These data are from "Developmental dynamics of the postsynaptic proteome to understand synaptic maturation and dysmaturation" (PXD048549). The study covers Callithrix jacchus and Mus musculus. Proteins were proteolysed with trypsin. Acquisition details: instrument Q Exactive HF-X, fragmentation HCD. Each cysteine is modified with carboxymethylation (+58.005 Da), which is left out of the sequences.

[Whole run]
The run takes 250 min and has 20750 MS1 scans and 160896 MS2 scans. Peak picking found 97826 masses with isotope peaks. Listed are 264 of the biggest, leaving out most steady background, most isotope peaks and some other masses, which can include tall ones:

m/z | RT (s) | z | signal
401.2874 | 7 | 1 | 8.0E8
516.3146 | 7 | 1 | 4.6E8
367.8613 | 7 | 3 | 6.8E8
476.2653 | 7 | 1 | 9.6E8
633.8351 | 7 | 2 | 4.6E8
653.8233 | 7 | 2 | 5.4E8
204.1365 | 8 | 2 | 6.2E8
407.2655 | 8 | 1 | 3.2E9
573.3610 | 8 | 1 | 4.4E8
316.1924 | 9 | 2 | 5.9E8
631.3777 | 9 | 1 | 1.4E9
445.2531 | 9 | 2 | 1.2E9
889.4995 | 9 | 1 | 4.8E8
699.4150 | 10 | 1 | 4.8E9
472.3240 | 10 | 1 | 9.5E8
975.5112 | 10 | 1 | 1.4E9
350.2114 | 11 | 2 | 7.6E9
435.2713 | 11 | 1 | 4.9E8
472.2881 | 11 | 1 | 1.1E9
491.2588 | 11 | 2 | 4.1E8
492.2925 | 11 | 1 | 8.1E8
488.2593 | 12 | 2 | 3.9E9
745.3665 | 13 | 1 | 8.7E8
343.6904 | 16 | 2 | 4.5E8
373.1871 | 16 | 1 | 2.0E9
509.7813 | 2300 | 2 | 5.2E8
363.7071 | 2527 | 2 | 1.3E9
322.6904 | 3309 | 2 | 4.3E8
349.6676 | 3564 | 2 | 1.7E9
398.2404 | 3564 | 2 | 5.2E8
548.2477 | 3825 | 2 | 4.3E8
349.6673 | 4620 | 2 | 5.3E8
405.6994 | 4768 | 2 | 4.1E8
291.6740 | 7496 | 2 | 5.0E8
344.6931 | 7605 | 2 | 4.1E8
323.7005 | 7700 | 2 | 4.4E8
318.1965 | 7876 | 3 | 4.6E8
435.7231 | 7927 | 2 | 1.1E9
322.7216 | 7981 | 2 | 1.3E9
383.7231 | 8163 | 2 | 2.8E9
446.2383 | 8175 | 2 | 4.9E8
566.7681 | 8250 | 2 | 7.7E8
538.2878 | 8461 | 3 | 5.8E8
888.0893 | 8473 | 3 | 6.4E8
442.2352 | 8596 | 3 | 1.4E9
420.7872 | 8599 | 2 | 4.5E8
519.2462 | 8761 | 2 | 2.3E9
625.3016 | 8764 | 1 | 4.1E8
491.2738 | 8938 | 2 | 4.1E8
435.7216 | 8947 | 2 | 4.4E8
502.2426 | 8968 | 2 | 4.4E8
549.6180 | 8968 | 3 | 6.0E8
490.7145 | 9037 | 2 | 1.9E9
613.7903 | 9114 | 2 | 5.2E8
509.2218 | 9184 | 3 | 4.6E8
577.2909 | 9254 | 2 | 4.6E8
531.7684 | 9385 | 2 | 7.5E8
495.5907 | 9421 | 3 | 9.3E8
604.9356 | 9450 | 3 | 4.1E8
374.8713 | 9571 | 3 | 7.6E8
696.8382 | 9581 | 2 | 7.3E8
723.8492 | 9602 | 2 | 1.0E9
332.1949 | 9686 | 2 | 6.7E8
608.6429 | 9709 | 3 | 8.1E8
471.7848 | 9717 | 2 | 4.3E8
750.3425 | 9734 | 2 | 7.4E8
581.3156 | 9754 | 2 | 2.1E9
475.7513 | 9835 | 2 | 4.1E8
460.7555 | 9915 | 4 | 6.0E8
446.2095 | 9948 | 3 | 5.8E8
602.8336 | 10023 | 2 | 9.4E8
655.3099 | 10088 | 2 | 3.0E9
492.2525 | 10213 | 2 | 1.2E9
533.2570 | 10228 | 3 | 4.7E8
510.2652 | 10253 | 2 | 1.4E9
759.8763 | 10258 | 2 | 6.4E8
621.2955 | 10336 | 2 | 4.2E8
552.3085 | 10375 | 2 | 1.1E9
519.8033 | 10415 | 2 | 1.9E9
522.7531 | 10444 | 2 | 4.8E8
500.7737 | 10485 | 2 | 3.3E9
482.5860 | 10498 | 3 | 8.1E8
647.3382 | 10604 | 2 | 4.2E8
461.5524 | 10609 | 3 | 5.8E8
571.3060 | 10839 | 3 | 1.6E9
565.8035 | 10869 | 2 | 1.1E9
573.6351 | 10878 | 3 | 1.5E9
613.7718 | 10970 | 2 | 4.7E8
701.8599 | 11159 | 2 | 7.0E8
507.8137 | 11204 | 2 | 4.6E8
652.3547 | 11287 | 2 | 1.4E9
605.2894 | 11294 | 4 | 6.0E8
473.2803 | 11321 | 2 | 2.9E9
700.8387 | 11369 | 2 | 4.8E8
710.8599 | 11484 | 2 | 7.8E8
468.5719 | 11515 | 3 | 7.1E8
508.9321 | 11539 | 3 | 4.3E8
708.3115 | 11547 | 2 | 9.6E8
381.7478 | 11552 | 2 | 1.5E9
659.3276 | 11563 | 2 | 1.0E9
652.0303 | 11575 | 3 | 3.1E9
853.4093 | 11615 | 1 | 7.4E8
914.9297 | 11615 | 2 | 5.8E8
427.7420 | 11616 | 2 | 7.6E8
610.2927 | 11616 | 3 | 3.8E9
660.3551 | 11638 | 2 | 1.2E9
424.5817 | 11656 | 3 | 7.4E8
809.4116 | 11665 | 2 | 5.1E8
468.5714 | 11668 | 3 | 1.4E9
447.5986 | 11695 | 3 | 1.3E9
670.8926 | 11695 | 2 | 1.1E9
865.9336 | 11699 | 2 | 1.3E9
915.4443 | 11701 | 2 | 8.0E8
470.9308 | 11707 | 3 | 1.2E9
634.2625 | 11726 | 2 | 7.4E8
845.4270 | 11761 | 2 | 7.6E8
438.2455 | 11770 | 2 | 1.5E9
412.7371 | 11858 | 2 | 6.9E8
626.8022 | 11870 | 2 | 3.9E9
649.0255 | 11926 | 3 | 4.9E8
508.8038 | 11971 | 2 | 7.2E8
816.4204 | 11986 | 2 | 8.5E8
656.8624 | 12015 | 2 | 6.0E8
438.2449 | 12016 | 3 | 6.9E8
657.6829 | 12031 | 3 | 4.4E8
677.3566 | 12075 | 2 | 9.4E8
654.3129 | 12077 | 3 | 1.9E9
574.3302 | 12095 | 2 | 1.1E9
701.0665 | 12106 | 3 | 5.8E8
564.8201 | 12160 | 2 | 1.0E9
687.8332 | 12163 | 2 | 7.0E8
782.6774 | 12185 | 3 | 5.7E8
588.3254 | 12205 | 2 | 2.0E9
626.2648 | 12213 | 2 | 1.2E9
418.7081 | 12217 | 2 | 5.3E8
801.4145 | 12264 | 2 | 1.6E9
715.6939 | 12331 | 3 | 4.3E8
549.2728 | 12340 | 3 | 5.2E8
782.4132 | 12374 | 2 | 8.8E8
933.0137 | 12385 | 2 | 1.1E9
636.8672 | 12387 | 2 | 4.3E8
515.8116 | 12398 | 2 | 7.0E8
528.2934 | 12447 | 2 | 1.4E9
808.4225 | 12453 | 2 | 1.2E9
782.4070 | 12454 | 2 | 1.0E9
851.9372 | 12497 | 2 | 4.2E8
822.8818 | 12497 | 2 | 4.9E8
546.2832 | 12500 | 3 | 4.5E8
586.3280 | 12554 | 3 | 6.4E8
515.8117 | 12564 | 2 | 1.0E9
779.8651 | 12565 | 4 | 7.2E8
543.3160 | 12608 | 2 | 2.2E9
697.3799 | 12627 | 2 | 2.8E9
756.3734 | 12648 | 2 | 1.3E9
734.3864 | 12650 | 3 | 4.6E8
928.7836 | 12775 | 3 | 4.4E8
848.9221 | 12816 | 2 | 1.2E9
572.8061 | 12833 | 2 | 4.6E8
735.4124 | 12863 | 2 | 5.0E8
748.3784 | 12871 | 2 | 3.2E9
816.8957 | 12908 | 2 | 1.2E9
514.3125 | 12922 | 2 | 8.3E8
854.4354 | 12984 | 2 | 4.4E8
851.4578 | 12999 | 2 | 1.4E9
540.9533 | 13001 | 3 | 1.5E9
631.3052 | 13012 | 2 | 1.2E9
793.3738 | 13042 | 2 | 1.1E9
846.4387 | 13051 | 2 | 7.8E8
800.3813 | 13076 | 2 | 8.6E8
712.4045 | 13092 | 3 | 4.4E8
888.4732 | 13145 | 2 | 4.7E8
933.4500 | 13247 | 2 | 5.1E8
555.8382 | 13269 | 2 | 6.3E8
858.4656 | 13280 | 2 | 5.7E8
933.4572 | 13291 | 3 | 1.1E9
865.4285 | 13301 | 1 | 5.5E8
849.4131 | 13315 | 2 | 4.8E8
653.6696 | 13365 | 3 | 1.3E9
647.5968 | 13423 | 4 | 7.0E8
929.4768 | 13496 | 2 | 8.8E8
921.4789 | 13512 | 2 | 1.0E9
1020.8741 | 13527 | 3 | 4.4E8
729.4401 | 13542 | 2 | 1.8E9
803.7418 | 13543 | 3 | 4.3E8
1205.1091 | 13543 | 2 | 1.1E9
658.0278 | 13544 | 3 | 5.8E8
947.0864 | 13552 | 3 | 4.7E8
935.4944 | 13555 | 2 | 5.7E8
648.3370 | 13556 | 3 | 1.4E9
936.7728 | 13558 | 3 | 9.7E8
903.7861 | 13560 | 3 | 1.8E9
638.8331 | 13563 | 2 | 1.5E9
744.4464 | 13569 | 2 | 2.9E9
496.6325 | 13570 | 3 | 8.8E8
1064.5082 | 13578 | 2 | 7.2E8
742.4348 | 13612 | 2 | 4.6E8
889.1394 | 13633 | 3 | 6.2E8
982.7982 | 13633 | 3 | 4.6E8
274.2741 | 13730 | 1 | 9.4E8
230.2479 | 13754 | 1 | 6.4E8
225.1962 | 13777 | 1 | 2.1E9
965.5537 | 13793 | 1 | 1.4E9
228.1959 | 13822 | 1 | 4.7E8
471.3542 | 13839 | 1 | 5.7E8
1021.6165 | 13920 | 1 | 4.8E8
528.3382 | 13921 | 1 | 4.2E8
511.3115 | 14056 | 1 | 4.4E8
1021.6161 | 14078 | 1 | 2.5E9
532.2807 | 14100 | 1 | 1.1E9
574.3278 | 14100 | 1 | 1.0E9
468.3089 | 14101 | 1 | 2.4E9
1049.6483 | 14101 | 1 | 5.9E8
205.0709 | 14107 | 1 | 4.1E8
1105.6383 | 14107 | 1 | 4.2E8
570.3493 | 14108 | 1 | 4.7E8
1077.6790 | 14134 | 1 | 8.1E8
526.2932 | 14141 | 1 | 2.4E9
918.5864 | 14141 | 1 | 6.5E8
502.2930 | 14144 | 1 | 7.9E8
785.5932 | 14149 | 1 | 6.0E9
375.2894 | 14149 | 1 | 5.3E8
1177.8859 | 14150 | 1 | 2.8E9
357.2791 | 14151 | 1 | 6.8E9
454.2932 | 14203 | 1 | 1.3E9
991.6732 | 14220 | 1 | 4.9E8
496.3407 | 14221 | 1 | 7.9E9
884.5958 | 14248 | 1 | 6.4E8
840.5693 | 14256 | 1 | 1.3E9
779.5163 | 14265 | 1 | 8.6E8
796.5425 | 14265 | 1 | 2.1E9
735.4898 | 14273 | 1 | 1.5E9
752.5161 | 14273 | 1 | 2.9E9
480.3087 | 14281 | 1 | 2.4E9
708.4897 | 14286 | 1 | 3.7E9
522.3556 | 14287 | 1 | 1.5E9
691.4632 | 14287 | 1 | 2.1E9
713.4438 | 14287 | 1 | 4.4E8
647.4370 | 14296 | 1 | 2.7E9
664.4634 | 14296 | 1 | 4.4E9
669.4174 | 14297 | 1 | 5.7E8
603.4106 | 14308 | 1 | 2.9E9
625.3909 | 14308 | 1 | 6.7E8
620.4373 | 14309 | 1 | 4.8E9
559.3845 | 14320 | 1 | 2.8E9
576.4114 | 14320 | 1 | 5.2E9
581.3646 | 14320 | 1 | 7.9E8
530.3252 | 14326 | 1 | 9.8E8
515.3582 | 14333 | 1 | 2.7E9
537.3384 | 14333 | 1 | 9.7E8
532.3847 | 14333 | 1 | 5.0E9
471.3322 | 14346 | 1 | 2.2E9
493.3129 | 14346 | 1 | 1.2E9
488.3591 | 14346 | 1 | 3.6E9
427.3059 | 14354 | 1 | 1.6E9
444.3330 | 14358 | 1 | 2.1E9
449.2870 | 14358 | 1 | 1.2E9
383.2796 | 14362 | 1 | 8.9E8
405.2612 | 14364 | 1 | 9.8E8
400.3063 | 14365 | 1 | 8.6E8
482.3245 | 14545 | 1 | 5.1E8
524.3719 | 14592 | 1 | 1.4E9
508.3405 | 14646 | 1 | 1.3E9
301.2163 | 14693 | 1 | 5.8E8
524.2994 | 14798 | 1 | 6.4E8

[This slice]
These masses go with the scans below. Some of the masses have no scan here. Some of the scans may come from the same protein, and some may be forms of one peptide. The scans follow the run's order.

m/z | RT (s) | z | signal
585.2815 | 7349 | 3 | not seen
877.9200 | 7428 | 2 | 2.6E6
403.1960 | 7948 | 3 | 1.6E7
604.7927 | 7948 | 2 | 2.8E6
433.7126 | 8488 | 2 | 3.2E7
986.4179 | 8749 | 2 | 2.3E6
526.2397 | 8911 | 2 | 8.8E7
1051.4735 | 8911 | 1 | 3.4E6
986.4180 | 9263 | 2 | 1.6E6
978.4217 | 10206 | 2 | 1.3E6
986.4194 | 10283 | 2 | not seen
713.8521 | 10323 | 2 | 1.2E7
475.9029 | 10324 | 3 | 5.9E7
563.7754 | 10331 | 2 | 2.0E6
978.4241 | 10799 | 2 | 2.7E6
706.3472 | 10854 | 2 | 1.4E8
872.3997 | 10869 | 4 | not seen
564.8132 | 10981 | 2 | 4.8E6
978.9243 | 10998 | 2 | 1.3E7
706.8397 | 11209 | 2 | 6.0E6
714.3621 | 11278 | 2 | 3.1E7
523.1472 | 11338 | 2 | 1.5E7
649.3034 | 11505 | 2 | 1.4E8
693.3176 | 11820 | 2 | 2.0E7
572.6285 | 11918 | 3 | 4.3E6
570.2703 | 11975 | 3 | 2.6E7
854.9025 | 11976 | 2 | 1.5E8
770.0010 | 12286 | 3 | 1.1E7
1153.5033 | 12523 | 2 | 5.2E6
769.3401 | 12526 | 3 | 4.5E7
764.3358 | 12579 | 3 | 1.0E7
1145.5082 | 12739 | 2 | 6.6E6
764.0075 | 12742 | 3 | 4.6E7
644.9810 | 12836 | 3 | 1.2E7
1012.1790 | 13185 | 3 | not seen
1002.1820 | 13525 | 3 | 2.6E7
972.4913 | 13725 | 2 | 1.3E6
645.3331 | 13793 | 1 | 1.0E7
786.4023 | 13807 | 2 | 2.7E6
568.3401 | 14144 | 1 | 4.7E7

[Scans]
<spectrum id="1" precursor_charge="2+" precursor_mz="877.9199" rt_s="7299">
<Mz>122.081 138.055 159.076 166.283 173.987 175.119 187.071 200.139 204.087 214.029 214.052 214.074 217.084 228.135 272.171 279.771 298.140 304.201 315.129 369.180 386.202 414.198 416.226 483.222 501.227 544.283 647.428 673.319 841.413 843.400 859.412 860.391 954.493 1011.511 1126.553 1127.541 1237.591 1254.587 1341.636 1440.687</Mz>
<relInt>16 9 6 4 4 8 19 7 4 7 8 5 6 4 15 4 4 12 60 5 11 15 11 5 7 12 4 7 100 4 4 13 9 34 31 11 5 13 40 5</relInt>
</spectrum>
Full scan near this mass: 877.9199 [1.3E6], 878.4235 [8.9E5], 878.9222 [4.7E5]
Best match: GEQVSQN(deam)GLPAEQGSPR, confident
From: Spectrin beta chain (SPTBN1, U3CSG0)
Ion assignments: {"159.076": "a2", "175.119": "y1", "187.071": "b2", "200.139": "int. QV-28", "228.135": "int. QV", "272.171": "y2", "298.140": "int. PAE", "315.129": "b3", "386.202": "a4", "414.198": "b4", "416.226": "y4", "483.222": "b5-18", "501.227": "b5", "544.283": "y5", "673.319": "y6", "841.413": "y8", "954.493": "y9", "1011.511": "y10", "1126.553": "y11", "1237.591": "y12-17", "1254.587": "y12", "1341.636": "y13", "1440.687": "y14"}

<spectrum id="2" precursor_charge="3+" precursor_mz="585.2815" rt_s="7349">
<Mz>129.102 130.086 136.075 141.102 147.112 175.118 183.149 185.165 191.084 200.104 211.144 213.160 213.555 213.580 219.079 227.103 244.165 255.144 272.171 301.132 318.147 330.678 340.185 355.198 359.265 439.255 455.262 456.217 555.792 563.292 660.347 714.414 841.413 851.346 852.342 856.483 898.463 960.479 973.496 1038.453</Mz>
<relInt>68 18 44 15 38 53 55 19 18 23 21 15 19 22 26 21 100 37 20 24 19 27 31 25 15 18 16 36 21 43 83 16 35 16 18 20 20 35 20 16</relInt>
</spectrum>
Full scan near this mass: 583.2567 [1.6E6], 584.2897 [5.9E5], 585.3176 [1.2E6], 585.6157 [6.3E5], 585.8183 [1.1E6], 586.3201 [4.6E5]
Best match: GEQVSQNGLPAEQGSPR, unlikely
From: Spectrin beta chain (SPTBN1, U3CSG0), if the peptide is right
Ion assignments: {"175.118": "y1", "200.104": "y4-17(2+)", "255.144": "y2-17", "272.171": "y2", "563.292": "y11(2+)", "841.413": "y8"}

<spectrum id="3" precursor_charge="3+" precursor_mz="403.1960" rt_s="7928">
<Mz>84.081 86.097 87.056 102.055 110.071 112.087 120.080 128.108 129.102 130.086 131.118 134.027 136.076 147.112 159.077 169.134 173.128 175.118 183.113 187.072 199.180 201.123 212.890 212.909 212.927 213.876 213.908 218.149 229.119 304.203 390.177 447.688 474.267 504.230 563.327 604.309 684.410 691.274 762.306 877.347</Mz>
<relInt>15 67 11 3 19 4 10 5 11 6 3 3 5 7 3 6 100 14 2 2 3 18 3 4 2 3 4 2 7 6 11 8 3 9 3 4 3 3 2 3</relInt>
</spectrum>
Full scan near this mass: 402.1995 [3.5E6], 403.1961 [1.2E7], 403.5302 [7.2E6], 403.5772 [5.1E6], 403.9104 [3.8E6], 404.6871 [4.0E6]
Best match: SLLDACESRR, confident
From: Spectrin beta chain (SPTBN1, U3CSG0)
Ion assignments: {"86.097": "imm L/I", "102.055": "imm E", "112.087": "imm R-17", "159.077": "int. DA-28", "173.128": "a2", "175.118": "y1", "183.113": "b2-18", "187.072": "int. DA", "201.123": "b2", "229.119": "int. LD", "390.177": "y6(2+)", "447.688": "y7(2+)", "504.230": "y8(2+)", "691.274": "y5-17", "877.347": "b8"}

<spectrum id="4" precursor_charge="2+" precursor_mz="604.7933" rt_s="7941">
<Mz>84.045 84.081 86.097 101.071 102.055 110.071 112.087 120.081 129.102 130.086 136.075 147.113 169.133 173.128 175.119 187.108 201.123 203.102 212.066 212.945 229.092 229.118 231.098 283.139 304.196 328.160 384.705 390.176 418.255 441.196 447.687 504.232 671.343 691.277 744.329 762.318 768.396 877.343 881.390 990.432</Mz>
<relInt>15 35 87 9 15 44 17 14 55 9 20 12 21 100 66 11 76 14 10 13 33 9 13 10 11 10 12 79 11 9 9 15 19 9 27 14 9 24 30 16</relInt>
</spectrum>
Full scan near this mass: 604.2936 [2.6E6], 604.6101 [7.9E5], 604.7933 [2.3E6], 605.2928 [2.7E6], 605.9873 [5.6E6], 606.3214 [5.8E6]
Best match: SLLDACESRR selected as M+1, confident
From: Spectrin beta chain (SPTBN1, U3CSG0)
Ion assignments: {"84.045": "imm E-18", "86.097": "imm L/I", "102.055": "imm E", "112.087": "imm R-17", "173.128": "a2", "175.119": "y1", "201.123": "b2", "229.118": "int. LD", "390.176": "y6(2+)", "418.255": "y3", "447.687": "y7(2+)", "504.232": "y8(2+)", "691.277": "y5-17", "762.318": "y6-17", "877.343": "y7-17", "990.432": "y8-17"}

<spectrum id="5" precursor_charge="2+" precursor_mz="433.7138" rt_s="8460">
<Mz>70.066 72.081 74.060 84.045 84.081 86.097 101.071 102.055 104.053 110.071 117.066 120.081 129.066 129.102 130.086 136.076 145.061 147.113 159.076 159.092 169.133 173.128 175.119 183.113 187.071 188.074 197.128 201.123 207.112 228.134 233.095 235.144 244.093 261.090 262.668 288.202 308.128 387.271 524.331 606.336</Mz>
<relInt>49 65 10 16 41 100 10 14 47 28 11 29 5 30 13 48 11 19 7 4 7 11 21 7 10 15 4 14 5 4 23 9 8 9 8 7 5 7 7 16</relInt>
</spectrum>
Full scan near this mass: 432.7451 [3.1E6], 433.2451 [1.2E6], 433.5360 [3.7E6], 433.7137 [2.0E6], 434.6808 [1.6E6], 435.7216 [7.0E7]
Best match: no confident match

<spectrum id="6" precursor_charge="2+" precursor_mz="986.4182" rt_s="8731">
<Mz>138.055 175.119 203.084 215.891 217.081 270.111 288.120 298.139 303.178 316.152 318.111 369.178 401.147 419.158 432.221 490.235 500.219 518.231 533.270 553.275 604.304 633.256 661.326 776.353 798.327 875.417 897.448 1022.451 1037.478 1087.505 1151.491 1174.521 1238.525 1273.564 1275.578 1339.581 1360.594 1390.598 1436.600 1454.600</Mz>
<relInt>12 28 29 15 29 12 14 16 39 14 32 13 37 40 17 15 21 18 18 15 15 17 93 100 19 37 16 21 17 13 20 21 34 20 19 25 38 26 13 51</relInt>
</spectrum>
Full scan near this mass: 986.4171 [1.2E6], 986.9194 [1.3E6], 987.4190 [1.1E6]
Best match: MADTVDTSEM(ox)VN(deam)GATEQR, confident
From: Spectrin beta chain (SPTBN1, U3CSG0)
Ion assignments: {"175.119": "y1", "203.084": "b2", "217.081": "int. DT", "270.111": "int. ADT-18", "288.120": "int. ADT", "298.139": "int. DTV-18", "303.178": "y2", "316.152": "int. DTV", "318.111": "b3", "401.147": "b4-18", "419.158": "b4", "432.221": "y3", "490.235": "a5", "500.219": "b5-18", "518.231": "b5", "533.270": "y4", "604.304": "y5", "633.256": "b6", "661.326": "y6", "776.353": "y7", "875.417": "y8", "1022.451": "y9", "1087.505": "y10-64", "1151.491": "y10", "1238.525": "y11", "1275.578": "y12-64", "1339.581": "y12", "1390.598": "y13-64", "1436.600": "y13-18", "1454.600": "y13"}

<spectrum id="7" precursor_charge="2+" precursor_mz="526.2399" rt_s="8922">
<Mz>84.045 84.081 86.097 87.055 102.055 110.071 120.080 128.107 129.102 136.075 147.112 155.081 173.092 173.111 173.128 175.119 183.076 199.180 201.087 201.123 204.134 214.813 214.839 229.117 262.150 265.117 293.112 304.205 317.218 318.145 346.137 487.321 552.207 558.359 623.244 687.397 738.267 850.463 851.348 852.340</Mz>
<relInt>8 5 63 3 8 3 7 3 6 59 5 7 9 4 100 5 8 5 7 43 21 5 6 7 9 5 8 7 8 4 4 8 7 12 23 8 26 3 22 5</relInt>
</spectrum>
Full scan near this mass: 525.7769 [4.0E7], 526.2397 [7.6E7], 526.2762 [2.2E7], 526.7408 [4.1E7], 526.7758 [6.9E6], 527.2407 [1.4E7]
Best match: SLLDACESR, confident
From: Spectrin beta chain (SPTBN1, U3CSG0)
Ion assignments: {"84.045": "imm E-18", "86.097": "imm L/I", "102.055": "imm E", "173.128": "a2", "175.119": "y1", "201.123": "b2", "229.117": "int. LD", "262.150": "y2", "552.207": "y4", "623.244": "y5", "738.267": "y6", "851.348": "y7"}

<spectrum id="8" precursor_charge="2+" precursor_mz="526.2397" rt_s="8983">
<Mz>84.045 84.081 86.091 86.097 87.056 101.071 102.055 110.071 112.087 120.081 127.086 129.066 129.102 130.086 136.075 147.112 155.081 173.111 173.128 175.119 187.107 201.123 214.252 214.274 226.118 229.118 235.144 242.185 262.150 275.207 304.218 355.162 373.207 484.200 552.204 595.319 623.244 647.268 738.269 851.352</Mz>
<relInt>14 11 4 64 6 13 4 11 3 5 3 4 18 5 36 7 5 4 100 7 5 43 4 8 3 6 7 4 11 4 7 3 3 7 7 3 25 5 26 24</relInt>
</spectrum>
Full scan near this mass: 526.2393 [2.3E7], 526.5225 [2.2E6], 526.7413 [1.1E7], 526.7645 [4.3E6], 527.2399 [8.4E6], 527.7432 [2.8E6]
The same precursor as scan 7. Shared peaks include that scan's b2, y1, y2, y4, y5, y6 and y7.
Best match: SLLDACESR, confident
From: Spectrin beta chain (SPTBN1, U3CSG0)
Ion assignments: {"84.045": "imm E-18", "86.097": "imm L/I", "102.055": "imm E", "112.087": "imm R-17", "173.128": "a2", "175.119": "y1", "201.123": "b2", "229.118": "int. LD", "262.150": "y2", "552.204": "y4", "623.244": "y5", "738.269": "y6", "851.352": "y7"}

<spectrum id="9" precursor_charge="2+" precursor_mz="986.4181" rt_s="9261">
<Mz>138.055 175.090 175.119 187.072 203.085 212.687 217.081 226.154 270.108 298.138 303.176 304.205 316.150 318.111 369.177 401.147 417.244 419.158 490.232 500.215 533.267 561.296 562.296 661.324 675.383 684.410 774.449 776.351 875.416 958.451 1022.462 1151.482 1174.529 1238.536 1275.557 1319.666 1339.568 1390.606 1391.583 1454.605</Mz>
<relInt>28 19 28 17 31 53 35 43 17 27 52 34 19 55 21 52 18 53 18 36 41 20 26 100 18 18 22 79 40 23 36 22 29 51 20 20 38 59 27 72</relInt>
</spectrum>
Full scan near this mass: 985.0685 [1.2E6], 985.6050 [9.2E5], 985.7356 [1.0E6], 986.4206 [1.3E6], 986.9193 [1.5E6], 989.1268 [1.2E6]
The same precursor as scan 6, but 9 min later. Shared peaks include scan 6's y6, y7, y8, y9, y10, y11, y12 and y13.
Best match: MADTVDTSEM(ox)VN(deam)GATEQR, confident
From: Spectrin beta chain (SPTBN1, U3CSG0)
Ion assignments: {"175.090": "a2", "175.119": "y1", "187.072": "int. AD", "203.085": "b2", "217.081": "int. DT", "298.138": "int. DTV-18", "303.176": "y2", "316.150": "int. DTV", "318.111": "b3", "401.147": "b4-18", "419.158": "b4", "500.215": "b5-18", "533.267": "y4", "661.324": "y6", "776.351": "y7", "875.416": "y8", "958.451": "y9-64", "1022.462": "y9", "1151.482": "y10", "1174.529": "y11-64", "1238.536": "y11", "1339.568": "y12", "1390.606": "y13-64", "1454.605": "y13"}

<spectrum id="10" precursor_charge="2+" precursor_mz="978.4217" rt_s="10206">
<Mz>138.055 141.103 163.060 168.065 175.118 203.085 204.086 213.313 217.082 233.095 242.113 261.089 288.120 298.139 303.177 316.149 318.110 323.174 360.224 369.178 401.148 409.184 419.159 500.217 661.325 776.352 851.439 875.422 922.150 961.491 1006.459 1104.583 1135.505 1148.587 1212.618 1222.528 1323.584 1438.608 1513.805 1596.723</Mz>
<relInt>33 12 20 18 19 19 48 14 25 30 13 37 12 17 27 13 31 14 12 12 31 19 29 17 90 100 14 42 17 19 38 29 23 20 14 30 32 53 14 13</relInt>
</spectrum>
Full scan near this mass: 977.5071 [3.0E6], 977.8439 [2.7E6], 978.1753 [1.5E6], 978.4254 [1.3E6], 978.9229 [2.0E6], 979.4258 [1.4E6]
Compared with scan 9, the neutral mass is about 15.99 Da lighter. The peaks in common include scan 9's b2, b3, b4, y1, y2, y6, y7 and y8. Shifted by that mass: scan 9's y9 to 1006.459, y10 to 1135.505, y11 to 1222.528, y12 to 1323.584, y13 to 1438.608.
Best match: MADTVDTSEMVN(deam)GATEQR, confident
From: Spectrin beta chain (SPTBN1, U3CSG0)
Ion assignments: {"175.118": "y1", "203.085": "b2", "217.082": "int. DT", "233.095": "int. EM-28", "261.089": "int. EM", "288.120": "int. ADT", "298.139": "int. DTV-18", "303.177": "y2", "316.149": "int. DTV", "318.110": "b3", "401.148": "b4-18", "419.159": "b4", "500.217": "b5-18", "661.325": "y6", "776.352": "y7", "875.422": "y8", "1006.459": "y9", "1135.505": "y10", "1222.528": "y11", "1323.584": "y12", "1438.608": "y13"}

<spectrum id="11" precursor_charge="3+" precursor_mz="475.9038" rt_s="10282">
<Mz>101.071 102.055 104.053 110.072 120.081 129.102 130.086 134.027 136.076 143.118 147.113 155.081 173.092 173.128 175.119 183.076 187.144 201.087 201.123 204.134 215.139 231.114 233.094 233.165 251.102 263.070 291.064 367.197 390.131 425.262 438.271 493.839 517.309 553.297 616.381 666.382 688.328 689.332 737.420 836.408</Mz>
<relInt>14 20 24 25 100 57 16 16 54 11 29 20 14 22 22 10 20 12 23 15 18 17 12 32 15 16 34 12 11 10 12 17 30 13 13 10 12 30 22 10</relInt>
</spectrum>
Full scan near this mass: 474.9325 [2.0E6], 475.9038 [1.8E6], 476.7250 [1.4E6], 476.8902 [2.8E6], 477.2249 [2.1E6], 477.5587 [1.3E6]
Best match: EAVCEVALDYKK, confident
From: Spectrin beta chain (SPTBN1, U3CSG0)
Ion assignments: {"102.055": "a1", "129.102": "y1-18", "130.086": "y1-17", "136.076": "imm Y", "147.113": "y1", "173.092": "a2", "183.076": "b2-18", "201.087": "b2", "390.131": "int. VCE", "438.271": "y3", "553.297": "y4", "666.382": "y5", "737.420": "y6"}

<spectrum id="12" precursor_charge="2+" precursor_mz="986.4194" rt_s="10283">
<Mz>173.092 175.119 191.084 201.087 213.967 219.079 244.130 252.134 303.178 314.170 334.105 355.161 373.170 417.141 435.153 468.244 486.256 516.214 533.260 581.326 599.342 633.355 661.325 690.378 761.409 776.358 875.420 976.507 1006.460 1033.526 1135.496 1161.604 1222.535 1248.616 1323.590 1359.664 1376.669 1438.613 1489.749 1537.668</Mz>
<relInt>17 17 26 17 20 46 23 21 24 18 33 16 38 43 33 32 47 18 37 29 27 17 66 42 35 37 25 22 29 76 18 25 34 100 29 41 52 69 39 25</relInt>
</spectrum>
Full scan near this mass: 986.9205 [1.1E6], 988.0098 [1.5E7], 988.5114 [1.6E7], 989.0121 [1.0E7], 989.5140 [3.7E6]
Same precursor as scan 6, but 26 min later. A modification may sit on another residue here, which would move the fragments between the two sites. The peaks in common include that scan's y1, y2, y4, y6, y7 and y8.
Best match: M(ox)ADTVDTSEMVN(deam)GATEQR, confident
From: Spectrin beta chain (SPTBN1, U3CSG0)
Ion assignments: {"173.092": "int. AT", "175.119": "y1", "191.084": "a2", "219.079": "b2", "303.178": "y2", "334.105": "b3", "417.141": "b4-18", "435.153": "b4", "516.214": "b5-18", "533.260": "y4", "661.325": "y6", "776.358": "y7", "875.420": "y8", "1006.460": "y9", "1135.496": "y10", "1222.535": "y11", "1323.590": "y12", "1438.613": "y13", "1537.668": "y14"}

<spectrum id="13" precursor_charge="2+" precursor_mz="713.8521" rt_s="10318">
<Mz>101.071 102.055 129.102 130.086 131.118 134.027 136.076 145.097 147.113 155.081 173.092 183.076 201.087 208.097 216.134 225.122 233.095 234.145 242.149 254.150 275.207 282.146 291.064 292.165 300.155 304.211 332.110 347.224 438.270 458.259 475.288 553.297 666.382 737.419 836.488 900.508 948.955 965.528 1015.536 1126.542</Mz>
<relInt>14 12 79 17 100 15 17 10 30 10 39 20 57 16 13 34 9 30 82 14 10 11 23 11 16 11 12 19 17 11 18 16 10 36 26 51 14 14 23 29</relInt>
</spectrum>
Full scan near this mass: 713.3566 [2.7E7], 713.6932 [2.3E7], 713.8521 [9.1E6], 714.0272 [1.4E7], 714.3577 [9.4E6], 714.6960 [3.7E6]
Best match: EAVCEVALDYKK selected as M+1, confident
From: Spectrin beta chain (SPTBN1, U3CSG0)
Ion assignments: {"102.055": "a1", "129.102": "y1-18", "130.086": "y1-17", "136.076": "imm Y", "147.113": "y1", "173.092": "a2", "183.076": "b2-18", "201.087": "b2", "275.207": "y2", "282.146": "b3-18", "300.155": "b3", "438.270": "y3", "553.297": "y4", "666.382": "y5", "737.419": "y6", "836.488": "y7", "965.528": "y8", "1126.542": "y9"}

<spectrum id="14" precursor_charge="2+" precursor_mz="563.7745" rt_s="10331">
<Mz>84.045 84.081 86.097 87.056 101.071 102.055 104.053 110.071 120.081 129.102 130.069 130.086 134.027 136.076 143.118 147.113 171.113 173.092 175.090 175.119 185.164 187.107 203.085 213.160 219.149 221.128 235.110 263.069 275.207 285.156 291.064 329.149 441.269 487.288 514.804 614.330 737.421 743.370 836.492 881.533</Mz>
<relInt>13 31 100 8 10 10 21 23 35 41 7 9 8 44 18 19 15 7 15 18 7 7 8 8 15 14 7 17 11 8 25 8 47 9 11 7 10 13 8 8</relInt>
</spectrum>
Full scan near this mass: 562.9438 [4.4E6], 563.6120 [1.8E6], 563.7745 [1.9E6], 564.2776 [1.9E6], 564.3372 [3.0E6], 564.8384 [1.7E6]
Best match: CEVALDYKK, likely
From: Spectrin beta chain (SPTBN1, U3CSG0), if the peptide is right
Ion assignments: {"84.045": "imm E-18", "84.081": "imm K-17", "86.097": "imm L/I", "102.055": "imm E", "129.102": "y1-18", "130.086": "y1-17", "134.027": "a1", "136.076": "imm Y", "147.113": "y1", "263.069": "a2", "275.207": "y2", "291.064": "b2", "737.421": "y6", "836.492": "y7"}

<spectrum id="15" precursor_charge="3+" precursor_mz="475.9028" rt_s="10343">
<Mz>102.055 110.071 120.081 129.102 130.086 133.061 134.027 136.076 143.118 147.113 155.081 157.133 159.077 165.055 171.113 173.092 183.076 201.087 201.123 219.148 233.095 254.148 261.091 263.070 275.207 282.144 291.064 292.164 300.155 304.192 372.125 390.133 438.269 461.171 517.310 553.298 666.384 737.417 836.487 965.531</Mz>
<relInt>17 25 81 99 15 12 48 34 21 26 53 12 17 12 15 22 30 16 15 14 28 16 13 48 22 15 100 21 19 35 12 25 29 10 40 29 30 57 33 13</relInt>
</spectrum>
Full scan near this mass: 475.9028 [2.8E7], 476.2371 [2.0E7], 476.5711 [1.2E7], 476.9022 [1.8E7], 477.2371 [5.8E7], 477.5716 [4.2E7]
Same precursor as scan 11. The peaks in common include scan 11's b2, y1, y3, y4, y5 and y6.
Best match: EAVCEVALDYKK, confident
From: Spectrin beta chain (SPTBN1, U3CSG0)
Ion assignments: {"102.055": "a1", "129.102": "y1-18", "130.086": "y1-17", "136.076": "imm Y", "147.113": "y1", "173.092": "a2", "183.076": "b2-18", "201.087": "b2", "275.207": "y2", "282.144": "b3-18", "300.155": "b3", "372.125": "int. VCE-18", "390.133": "int. VCE", "438.269": "y3", "461.171": "b4", "553.298": "y4", "666.384": "y5", "737.417": "y6", "836.487": "y7", "965.531": "y8"}

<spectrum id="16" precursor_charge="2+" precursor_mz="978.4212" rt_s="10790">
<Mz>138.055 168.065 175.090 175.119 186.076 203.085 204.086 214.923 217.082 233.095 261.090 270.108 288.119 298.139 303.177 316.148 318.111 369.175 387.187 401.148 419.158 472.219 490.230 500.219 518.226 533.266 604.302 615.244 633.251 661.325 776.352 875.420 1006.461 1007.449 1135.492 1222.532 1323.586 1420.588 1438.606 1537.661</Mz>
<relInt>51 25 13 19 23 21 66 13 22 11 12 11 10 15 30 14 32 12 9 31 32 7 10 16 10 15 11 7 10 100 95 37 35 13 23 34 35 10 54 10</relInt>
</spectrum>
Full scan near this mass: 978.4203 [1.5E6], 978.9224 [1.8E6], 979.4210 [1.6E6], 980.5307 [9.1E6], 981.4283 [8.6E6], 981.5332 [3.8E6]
Same precursor as scan 10, but 10 min later. The peaks in common include that scan's y6, y7, y8, y9, y10, y11, y12 and y13.
Best match: MADTVDTSEMVN(deam)GATEQR, confident
From: Spectrin beta chain (SPTBN1, U3CSG0)
Ion assignments: {"175.090": "a2", "175.119": "y1", "203.085": "b2", "217.082": "int. DT", "233.095": "int. EM-28", "261.090": "int. EM", "270.108": "int. ADT-18", "288.119": "int. ADT", "298.139": "int. DTV-18", "303.177": "y2", "316.148": "int. DTV", "318.111": "b3", "387.187": "int. ADTV", "401.148": "b4-18", "419.158": "b4", "490.230": "a5", "500.219": "b5-18", "518.226": "b5", "533.266": "y4", "604.302": "y5", "615.244": "b6-18", "633.251": "b6", "661.325": "y6", "776.352": "y7", "875.420": "y8", "1006.461": "y9", "1135.492": "y10", "1222.532": "y11", "1323.586": "y12", "1420.588": "y13-18", "1438.606": "y13"}

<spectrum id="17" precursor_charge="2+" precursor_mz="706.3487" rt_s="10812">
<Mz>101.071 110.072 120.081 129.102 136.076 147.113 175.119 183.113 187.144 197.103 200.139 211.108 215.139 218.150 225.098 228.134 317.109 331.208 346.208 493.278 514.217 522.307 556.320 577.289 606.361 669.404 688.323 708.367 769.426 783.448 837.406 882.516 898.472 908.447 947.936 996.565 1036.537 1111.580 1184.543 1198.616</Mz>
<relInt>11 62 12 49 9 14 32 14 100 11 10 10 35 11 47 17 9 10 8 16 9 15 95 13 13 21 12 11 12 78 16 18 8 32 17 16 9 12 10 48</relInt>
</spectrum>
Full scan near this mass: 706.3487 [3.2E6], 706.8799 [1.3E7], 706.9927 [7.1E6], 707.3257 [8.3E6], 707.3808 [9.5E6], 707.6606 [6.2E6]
Best match: LNDGNEYLFQAK, confident
From: Spectrin beta chain (SPTBN1, U3CSG0)
Ion assignments: {"101.071": "imm Q", "120.081": "imm F", "129.102": "y1-18", "136.076": "imm Y", "147.113": "y1", "200.139": "a2", "211.108": "b2-17", "218.150": "y2", "228.134": "b2", "346.208": "y3", "493.278": "y4", "606.361": "y5", "769.426": "y6", "898.472": "y7"}
Probable second peptide in the scan: TLSDNVNLPQGVR, charge 2, m/z 706.88; its peaks: y1 175.119, b2 215.139, y3 331.208, y5 556.320, y6 669.404, y7 783.448, y8 882.516, y9 996.565, y10 1111.580, y11 1198.616

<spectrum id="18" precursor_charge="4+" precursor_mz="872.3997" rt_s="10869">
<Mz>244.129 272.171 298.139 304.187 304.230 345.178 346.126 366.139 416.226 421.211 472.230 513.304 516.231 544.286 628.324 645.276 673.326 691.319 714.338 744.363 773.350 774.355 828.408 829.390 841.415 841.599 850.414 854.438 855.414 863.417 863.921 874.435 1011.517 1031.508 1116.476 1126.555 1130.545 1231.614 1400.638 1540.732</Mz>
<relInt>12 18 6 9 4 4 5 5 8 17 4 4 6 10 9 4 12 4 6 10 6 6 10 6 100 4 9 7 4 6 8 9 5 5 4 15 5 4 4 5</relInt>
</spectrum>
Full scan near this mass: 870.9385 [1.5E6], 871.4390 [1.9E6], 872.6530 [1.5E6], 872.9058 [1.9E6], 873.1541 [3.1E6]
Against scan 1, this peptide measures about 1731.74 Da heavier. The peaks in common include that scan's y2, y4, y5, y6, y8 and y10.
Best match: VSEEAESQQQWDTSKGEQVSQNGLPAEQGSPR, probable
From: Spectrin beta chain (SPTBN1, U3CSG0)
Ion assignments: {"272.171": "y2", "298.139": "b3-18", "346.126": "int. SEE", "416.226": "y4", "421.211": "y8(2+)", "516.231": "b5", "544.286": "y5", "645.276": "b6", "673.326": "y6", "744.363": "y7", "841.415": "y8", "1011.517": "y10", "1116.476": "b10"}

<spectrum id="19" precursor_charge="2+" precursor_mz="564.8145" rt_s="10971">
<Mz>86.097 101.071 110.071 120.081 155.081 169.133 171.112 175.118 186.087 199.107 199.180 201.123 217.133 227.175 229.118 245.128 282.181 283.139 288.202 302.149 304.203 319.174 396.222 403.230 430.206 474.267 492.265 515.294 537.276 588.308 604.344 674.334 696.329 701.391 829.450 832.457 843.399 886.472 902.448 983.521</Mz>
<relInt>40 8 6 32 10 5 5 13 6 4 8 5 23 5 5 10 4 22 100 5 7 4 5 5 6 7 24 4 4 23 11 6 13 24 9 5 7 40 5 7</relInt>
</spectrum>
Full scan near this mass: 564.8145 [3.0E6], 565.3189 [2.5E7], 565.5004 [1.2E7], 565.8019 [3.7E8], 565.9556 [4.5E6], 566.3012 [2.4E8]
Best match: ILEVHQFSR, likely
From: Spectrin beta chain (SPTBN1, U3CSG0), if the peptide is right
Ion assignments: {"86.097": "imm L/I", "101.071": "imm Q", "110.071": "imm H", "120.081": "imm F", "175.118": "y1", "199.180": "a2", "227.175": "b2", "537.276": "y4", "674.334": "y5", "902.448": "y7"}

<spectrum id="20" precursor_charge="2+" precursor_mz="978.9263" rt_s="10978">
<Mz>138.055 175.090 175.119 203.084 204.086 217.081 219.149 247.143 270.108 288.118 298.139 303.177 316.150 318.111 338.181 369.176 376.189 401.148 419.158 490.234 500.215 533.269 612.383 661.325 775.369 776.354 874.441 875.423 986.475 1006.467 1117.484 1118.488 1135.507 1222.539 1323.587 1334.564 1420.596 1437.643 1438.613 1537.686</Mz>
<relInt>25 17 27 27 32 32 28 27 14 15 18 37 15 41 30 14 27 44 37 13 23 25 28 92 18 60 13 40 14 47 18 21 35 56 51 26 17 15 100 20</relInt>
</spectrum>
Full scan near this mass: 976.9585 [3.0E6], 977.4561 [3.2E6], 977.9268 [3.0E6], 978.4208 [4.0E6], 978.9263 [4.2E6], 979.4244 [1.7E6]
Best match: MADTVDTSEMVN(deam)GATEQR selected as M+1, probable
From: Spectrin beta chain (SPTBN1, U3CSG0)
Ion assignments: {"175.090": "a2", "175.119": "y1", "203.084": "b2", "217.081": "int. DT", "270.108": "int. ADT-18", "288.118": "int. ADT", "298.139": "int. DTV-18", "303.177": "y2", "316.150": "int. DTV", "318.111": "b3", "401.148": "b4-18", "419.158": "b4", "500.215": "b5-18", "533.269": "y4", "661.325": "y6", "776.354": "y7", "875.423": "y8", "1006.467": "y9", "1117.484": "y10-18", "1118.488": "y10-17", "1135.507": "y10", "1222.539": "y11", "1323.587": "y12", "1420.596": "y13-18", "1438.613": "y13", "1537.686": "y14"}

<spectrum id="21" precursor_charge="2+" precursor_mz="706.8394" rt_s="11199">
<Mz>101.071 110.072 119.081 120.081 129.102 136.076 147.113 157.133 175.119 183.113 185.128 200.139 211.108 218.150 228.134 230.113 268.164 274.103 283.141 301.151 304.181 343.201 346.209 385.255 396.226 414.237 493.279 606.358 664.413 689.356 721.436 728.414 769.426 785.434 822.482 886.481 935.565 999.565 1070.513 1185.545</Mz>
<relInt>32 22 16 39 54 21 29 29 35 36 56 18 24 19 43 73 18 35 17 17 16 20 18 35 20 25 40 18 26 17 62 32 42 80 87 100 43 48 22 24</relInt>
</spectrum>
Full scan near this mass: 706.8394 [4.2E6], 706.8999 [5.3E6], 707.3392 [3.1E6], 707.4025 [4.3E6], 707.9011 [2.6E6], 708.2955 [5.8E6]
Against scan 17, the neutral mass is about 0.98 Da heavier. Shared peaks include scan 17's b2, y1, y2, y3, y4, y5 and y6.
Best match: LNDGN(deam)EYLFQAK, probable
From: Spectrin beta chain (SPTBN1, U3CSG0)
Ion assignments: {"101.071": "imm Q", "120.081": "imm F", "129.102": "y1-18", "136.076": "imm Y", "147.113": "y1", "200.139": "a2", "211.108": "b2-17", "218.150": "y2", "228.134": "b2", "346.209": "y3", "493.279": "y4", "606.358": "y5", "769.426": "y6", "1070.513": "y9", "1185.545": "y10"}

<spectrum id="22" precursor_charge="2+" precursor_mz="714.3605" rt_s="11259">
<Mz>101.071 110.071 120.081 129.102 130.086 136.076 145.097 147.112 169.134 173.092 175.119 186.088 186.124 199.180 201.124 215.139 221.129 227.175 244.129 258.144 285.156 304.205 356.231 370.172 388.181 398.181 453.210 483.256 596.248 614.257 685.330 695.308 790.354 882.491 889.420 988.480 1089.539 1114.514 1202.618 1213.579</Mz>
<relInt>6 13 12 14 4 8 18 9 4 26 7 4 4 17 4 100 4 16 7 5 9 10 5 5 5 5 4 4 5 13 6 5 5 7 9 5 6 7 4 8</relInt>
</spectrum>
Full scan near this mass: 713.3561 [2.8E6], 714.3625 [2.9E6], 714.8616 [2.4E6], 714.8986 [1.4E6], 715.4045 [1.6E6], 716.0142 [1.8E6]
Best match: TAASGIPYHSEVPV, likely
From: Spectrin beta chain (SPTBN1, U3CSG0), if the peptide is right
Ion assignments: {"110.071": "imm H", "136.076": "imm Y", "145.097": "a2", "173.092": "b2", "215.139": "y2", "244.129": "b3", "258.144": "int. SGI", "370.172": "b5-18", "388.181": "b5", "398.181": "int. PYH", "453.210": "int. HSEV", "483.256": "b6-18", "614.257": "int. PYHSE", "1114.514": "b11", "1213.579": "b12"}

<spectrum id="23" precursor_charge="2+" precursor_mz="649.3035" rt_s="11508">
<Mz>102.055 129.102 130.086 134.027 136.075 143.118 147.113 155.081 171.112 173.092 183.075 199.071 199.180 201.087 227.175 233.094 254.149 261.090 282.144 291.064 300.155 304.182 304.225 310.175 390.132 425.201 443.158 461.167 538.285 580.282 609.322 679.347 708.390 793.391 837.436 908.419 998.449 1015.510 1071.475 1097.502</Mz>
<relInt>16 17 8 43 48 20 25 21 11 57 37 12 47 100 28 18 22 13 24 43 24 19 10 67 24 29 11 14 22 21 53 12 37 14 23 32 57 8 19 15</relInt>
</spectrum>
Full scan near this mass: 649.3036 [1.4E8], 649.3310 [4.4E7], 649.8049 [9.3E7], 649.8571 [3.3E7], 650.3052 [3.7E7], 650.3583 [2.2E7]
Relative to scan 15, the neutral mass is about 128.09 Da lighter. Recurring here: scan 15's b2, b3, b4 and y1. Shifted by that mass: scan 15's y3 to 310.175 (y2 here), y4 to 425.201 (y3 here), y5 to 538.285 (y4 here), y6 to 609.322 (y5 here), y7 to 708.390 (y6 here).
Best match: EAVCEVALDYK, confident
From: Spectrin beta chain (SPTBN1, U3CSG0)
Ion assignments: {"102.055": "a1", "129.102": "y1-18", "130.086": "y1-17", "136.075": "imm Y", "143.118": "int. AV-28", "147.113": "y1", "171.112": "int. AV", "173.092": "a2", "183.075": "b2-18", "201.087": "b2", "233.094": "int. VC-28", "261.090": "int. VC", "282.144": "b3-18", "291.064": "int. CE", "300.155": "b3", "310.175": "y2", "390.132": "int. VCE", "425.201": "y3", "443.158": "b4-18", "461.167": "b4", "538.285": "y4", "609.322": "y5", "708.390": "y6", "837.436": "y7", "998.449": "y8"}

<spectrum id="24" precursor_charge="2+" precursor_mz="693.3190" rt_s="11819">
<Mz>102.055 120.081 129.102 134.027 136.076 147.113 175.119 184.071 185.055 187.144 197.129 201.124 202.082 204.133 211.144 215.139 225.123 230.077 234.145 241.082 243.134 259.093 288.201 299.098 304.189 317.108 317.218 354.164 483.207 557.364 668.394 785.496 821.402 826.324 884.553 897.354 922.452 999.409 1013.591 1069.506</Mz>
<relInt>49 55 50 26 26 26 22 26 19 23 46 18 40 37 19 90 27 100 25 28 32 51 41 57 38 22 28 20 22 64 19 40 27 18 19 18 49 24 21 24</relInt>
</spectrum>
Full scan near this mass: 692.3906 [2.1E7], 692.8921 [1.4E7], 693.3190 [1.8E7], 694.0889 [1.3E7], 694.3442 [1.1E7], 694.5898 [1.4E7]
Best match: NDSFTTCIELGK, confident
From: Spectrin beta chain (SPTBN1, U3CSG0)
Ion assignments: {"102.055": "imm E", "120.081": "imm F", "129.102": "y1-18", "147.113": "y1", "202.082": "a2", "204.133": "y2", "230.077": "b2", "299.098": "b3-18", "317.108": "b3", "317.218": "y3", "821.402": "y7", "922.452": "y8"}

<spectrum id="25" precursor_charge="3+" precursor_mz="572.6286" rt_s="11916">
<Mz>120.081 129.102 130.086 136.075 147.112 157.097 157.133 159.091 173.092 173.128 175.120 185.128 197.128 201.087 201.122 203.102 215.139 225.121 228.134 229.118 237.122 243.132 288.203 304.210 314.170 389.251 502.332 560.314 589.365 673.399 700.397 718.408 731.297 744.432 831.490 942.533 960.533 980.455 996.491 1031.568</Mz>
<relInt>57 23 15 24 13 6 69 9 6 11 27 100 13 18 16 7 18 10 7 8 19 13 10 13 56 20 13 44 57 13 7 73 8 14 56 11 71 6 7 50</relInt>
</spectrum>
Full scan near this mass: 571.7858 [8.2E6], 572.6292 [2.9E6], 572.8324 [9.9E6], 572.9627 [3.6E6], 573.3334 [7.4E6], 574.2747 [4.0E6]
Best match: TTFEHDIQALGTQVR, probable
From: Spectrin beta chain (SPTBN1, U3CSG0)
Ion assignments: {"120.081": "imm F", "175.120": "y1", "203.102": "b2", "560.314": "y5", "673.399": "y6", "731.297": "b6", "744.432": "y7"}

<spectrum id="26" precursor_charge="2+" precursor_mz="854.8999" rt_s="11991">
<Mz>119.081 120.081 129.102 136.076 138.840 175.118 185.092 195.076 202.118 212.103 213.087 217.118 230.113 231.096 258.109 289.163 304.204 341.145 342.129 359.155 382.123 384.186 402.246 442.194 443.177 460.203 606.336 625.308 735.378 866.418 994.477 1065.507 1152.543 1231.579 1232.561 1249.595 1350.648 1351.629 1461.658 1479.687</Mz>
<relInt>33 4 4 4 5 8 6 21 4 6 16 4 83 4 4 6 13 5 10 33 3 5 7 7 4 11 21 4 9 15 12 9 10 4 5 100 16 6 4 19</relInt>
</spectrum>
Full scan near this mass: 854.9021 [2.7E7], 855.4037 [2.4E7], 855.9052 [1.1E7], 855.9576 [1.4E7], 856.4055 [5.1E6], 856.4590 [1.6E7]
Best match: TQETPSAQMEGFLNR, confident
From: Spectrin beta chain (SPTBN1, U3CSG0)
Ion assignments: {"120.081": "imm F", "175.118": "y1", "185.092": "int. PS", "202.118": "a2", "212.103": "b2-18", "213.087": "b2-17", "230.113": "b2", "231.096": "int. ET", "258.109": "int. QE", "289.163": "y2", "341.145": "b3-18", "342.129": "b3-17", "359.155": "b3", "384.186": "int. PSAQ", "402.246": "y3", "442.194": "b4-18", "443.177": "b4-17", "460.203": "b4", "606.336": "y5", "625.308": "y11(2+)", "735.378": "y6", "866.418": "y7", "994.477": "y8", "1065.507": "y9", "1152.543": "y10", "1231.579": "y11-18", "1232.561": "y11-17", "1249.595": "y11", "1350.648": "y12", "1479.687": "y13"}

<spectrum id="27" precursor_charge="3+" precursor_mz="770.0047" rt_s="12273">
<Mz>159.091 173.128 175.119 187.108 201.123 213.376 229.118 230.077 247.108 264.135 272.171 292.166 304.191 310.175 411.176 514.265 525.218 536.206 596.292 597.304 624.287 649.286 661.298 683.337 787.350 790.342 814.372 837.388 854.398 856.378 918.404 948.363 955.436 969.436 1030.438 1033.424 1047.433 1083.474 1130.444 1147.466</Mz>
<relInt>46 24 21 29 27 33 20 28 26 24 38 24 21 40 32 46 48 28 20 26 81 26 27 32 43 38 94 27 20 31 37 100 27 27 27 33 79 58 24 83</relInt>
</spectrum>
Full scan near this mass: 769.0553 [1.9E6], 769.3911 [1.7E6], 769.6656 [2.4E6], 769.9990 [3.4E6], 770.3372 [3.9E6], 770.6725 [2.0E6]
Best match: SWHNVYCVINN(deam)QEM(ox)GFYK selected as M+1, probable
From: Spectrin beta chain (SPTBN1, U3CSG0)
Ion assignments: {"159.091": "imm W", "230.077": "int. NN(deam)", "292.166": "y2-18", "310.175": "y2", "411.176": "b3", "514.265": "y4", "525.218": "b4", "596.292": "a5", "597.304": "y5-64", "624.287": "b5", "661.298": "y5", "787.350": "b6", "790.342": "y6", "854.398": "y7-64", "918.404": "y7", "948.363": "b7", "1033.424": "y8", "1047.433": "b8", "1083.474": "y9-64", "1130.444": "y9-17", "1147.466": "y9"}

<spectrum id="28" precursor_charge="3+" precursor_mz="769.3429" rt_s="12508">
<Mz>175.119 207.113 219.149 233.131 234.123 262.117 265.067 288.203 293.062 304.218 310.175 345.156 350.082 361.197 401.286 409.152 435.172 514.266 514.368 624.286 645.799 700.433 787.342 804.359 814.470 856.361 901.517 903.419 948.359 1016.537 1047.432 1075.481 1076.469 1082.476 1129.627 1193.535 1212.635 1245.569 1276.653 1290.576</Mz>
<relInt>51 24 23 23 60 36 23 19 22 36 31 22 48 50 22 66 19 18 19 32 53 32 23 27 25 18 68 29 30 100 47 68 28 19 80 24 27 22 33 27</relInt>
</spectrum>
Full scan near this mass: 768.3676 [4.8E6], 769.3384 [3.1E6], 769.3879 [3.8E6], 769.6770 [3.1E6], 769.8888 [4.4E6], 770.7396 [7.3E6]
Best match: SWHNVYCVINNQEM(ox)GFYK, probable
From: Spectrin beta chain (SPTBN1, U3CSG0)
Ion assignments: {"310.175": "y2", "514.266": "y4", "624.286": "b5", "787.342": "b6", "948.359": "b7", "1047.432": "b8"}

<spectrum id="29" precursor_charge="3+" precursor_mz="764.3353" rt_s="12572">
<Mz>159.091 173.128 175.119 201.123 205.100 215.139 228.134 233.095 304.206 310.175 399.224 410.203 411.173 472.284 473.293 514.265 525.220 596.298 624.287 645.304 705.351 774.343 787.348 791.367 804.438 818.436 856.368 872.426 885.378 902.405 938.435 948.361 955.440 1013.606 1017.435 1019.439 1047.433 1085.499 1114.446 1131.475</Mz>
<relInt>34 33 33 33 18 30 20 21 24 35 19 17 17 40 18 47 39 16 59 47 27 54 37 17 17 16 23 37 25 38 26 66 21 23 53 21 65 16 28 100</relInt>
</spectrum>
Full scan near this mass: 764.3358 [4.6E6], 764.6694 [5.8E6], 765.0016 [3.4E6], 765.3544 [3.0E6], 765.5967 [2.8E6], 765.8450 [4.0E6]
Compared with scan 28, this peptide measures about 15.02 Da lighter. The peaks in common include that scan's b5, b6, b7, b8, y2 and y4.
Best match: SWHNVYCVINN(deam)QEMGFYK, probable
From: Spectrin beta chain (SPTBN1, U3CSG0)
Ion assignments: {"159.091": "imm W", "228.134": "int. IN", "310.175": "y2", "411.173": "b3", "514.265": "y4", "525.220": "b4", "624.287": "b5", "645.304": "y5", "774.343": "y6", "787.348": "b6", "885.378": "y7-17", "902.405": "y7", "948.361": "b7", "1017.435": "y8", "1019.439": "a8", "1047.433": "b8", "1114.446": "y9-17", "1131.475": "y9"}

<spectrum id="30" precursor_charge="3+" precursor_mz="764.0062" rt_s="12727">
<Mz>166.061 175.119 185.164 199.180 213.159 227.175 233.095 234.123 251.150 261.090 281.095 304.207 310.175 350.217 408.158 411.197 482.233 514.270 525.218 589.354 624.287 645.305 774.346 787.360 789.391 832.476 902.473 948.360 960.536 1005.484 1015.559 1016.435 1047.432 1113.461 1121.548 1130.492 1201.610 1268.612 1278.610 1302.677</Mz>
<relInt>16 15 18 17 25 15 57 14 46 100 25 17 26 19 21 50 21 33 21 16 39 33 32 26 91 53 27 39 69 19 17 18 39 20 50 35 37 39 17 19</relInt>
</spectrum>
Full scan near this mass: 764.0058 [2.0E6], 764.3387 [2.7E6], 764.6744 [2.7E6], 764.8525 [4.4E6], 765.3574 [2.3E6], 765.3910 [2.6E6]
Relative to scan 29, this peptide measures about 0.99 Da lighter. Recurring here: that scan's b4, b5, b7, b8, y2, y4, y5 and y6. Moved by the same mass: scan 29's y9 to 1130.492.
Best match: SWHNVYCVINNQEMGFYK, confident
From: Spectrin beta chain (SPTBN1, U3CSG0)
Ion assignments: {"310.175": "y2", "514.270": "y4", "525.218": "b4", "624.287": "b5", "645.305": "y5", "774.346": "y6", "948.360": "b7", "1047.432": "b8", "1113.461": "y9-17", "1130.492": "y9"}

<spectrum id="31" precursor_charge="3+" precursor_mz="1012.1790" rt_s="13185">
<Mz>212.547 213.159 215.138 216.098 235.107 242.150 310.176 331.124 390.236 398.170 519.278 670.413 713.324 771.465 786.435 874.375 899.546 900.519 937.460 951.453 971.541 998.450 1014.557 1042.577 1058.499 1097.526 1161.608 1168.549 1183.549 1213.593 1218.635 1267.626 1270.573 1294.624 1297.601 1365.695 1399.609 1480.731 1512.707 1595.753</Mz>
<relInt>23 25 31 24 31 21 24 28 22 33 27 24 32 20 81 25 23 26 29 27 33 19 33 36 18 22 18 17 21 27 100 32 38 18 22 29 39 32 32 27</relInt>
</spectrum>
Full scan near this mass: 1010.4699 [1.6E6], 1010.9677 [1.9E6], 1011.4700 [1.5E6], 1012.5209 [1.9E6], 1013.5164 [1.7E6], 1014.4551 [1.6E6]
Best match: TAASGIPYHSEVPVSLKEAVCEVALDYK, probable
From: Spectrin beta chain (SPTBN1, U3CSG0)
Ion assignments: {"310.176": "y2", "998.450": "y8", "1097.526": "y9", "1168.549": "y10", "1213.593": "b12", "1267.626": "y22(2+)", "1297.601": "y11"}
Probable second peptide in the scan: SFQGPVLIGSSHGGVNIEDVAAETPEAIIK, charge 3, m/z 1012.53; its peaks: b2 235.107, y6 670.413, y7 771.465, y9 971.541, y10 1042.577

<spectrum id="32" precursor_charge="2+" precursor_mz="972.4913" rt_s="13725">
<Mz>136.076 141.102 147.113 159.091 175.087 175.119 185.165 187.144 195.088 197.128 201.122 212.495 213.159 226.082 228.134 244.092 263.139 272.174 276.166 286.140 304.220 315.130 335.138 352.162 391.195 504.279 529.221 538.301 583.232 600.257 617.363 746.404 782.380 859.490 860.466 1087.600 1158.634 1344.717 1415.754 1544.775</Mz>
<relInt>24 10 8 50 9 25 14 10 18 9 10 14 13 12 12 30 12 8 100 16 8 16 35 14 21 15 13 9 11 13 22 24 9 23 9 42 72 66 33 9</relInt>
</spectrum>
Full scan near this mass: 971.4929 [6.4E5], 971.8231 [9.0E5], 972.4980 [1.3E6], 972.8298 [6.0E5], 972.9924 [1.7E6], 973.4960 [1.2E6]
Best match: DGLNEAWADLLELIDTR, confident
From: Spectrin beta chain (SPTBN1, U3CSG0)
Ion assignments: {"159.091": "imm W", "175.119": "y1", "226.082": "int. NE-18", "228.134": "int. LN", "244.092": "int. NE", "276.166": "y2", "286.140": "b3", "315.130": "int. NEA", "391.195": "y3", "504.279": "y4", "529.221": "b5", "583.232": "b6-17", "600.257": "b6", "617.363": "y5", "746.404": "y6", "859.490": "y7", "1087.600": "y9", "1158.634": "y10", "1344.717": "y11", "1415.754": "y12", "1544.775": "y13"}

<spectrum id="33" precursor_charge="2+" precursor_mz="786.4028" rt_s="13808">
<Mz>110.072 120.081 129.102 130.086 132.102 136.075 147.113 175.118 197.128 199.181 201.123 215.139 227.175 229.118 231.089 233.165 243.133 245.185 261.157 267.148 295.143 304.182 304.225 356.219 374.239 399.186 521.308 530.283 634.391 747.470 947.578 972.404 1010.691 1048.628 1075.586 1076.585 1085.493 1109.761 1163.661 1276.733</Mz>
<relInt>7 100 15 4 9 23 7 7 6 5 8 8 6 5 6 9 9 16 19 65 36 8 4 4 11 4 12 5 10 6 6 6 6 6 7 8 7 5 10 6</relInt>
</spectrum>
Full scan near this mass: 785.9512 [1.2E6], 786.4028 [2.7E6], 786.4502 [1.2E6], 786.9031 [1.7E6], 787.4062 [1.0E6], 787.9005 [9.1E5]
Best match: DGLNEAWADLLELI, probable
From: Spectrin beta chain (SPTBN1, U3CSG0)
Ion assignments: {"132.102": "y1", "227.175": "y2-18", "245.185": "y2", "356.219": "y3-18", "972.404": "b9", "1085.493": "b10"}

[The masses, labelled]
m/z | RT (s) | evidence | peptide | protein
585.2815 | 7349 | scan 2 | GEQVSQNGLPAEQGSPR (only a guess) | SPTBN1, if the peptide is right
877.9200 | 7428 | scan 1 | GEQVSQN(deam)GLPAEQGSPR | SPTBN1
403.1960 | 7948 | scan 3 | SLLDACESRR | SPTBN1
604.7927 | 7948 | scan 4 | SLLDACESRR selected as M+1 | SPTBN1
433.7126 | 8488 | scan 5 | unknown | -
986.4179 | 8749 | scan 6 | MADTVDTSEM(ox)VN(deam)GATEQR | SPTBN1
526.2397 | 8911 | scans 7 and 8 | SLLDACESR | SPTBN1
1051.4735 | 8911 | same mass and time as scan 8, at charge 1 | SLLDACESR | SPTBN1
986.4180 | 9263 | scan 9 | MADTVDTSEM(ox)VN(deam)GATEQR | SPTBN1
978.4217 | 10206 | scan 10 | MADTVDTSEMVN(deam)GATEQR | SPTBN1
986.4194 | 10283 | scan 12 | M(ox)ADTVDTSEMVN(deam)GATEQR | SPTBN1
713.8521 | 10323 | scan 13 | EAVCEVALDYKK selected as M+1 | SPTBN1
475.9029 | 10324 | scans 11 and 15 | EAVCEVALDYKK | SPTBN1
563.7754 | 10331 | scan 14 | CEVALDYKK (uncertain) | SPTBN1, if the peptide is right
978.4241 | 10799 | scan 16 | MADTVDTSEMVN(deam)GATEQR | SPTBN1
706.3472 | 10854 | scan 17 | LNDGNEYLFQAK | SPTBN1
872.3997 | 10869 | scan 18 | VSEEAESQQQWDTSKGEQVSQNGLPAEQGSPR | SPTBN1
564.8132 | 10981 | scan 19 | ILEVHQFSR (uncertain) | SPTBN1, if the peptide is right
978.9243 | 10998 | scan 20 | MADTVDTSEMVN(deam)GATEQR selected as M+1 | SPTBN1
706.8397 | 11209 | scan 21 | LNDGN(deam)EYLFQAK | SPTBN1
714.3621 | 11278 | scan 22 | TAASGIPYHSEVPV (uncertain) | SPTBN1, if the peptide is right
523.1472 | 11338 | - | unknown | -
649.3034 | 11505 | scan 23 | EAVCEVALDYK | SPTBN1
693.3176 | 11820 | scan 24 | NDSFTTCIELGK | SPTBN1
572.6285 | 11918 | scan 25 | TTFEHDIQALGTQVR | SPTBN1
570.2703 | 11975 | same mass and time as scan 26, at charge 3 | TQETPSAQMEGFLNR | SPTBN1
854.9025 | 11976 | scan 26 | TQETPSAQMEGFLNR | SPTBN1
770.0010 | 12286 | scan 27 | SWHNVYCVINN(deam)QEM(ox)GFYK selected as M+1 | SPTBN1
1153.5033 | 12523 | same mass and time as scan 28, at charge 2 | SWHNVYCVINNQEM(ox)GFYK | SPTBN1
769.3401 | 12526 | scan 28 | SWHNVYCVINNQEM(ox)GFYK | SPTBN1
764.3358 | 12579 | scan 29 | SWHNVYCVINN(deam)QEMGFYK | SPTBN1
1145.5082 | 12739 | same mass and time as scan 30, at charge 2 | SWHNVYCVINNQEMGFYK | SPTBN1
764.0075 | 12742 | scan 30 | SWHNVYCVINNQEMGFYK | SPTBN1
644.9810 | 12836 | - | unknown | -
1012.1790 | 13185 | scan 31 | TAASGIPYHSEVPVSLKEAVCEVALDYK | SPTBN1
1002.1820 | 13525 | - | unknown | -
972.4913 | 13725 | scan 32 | DGLNEAWADLLELIDTR | SPTBN1
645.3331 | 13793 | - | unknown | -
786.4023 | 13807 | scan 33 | DGLNEAWADLLELI | SPTBN1
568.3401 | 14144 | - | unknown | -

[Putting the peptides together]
- Scans 1, 3, 4, 6, 7, 8, 9, 10, 11, 12, 13, 15, 16, 17, 18, 20, 21, 23, 24, 25, 26, 27, 28, 29, 30, 31, 32 and 33: 15 peptides of Spectrin beta chain (SPTBN1, U3CSG0). These scans cover residues 1781-1797, 1847-1861, 1895-1904, 1964-1975, 2109-2158, 2192-2206, 2221-2238, 2242-2270 and 2279-2290 of its 2364 residues. Scans 2, 14, 19 and 22 may belong here too.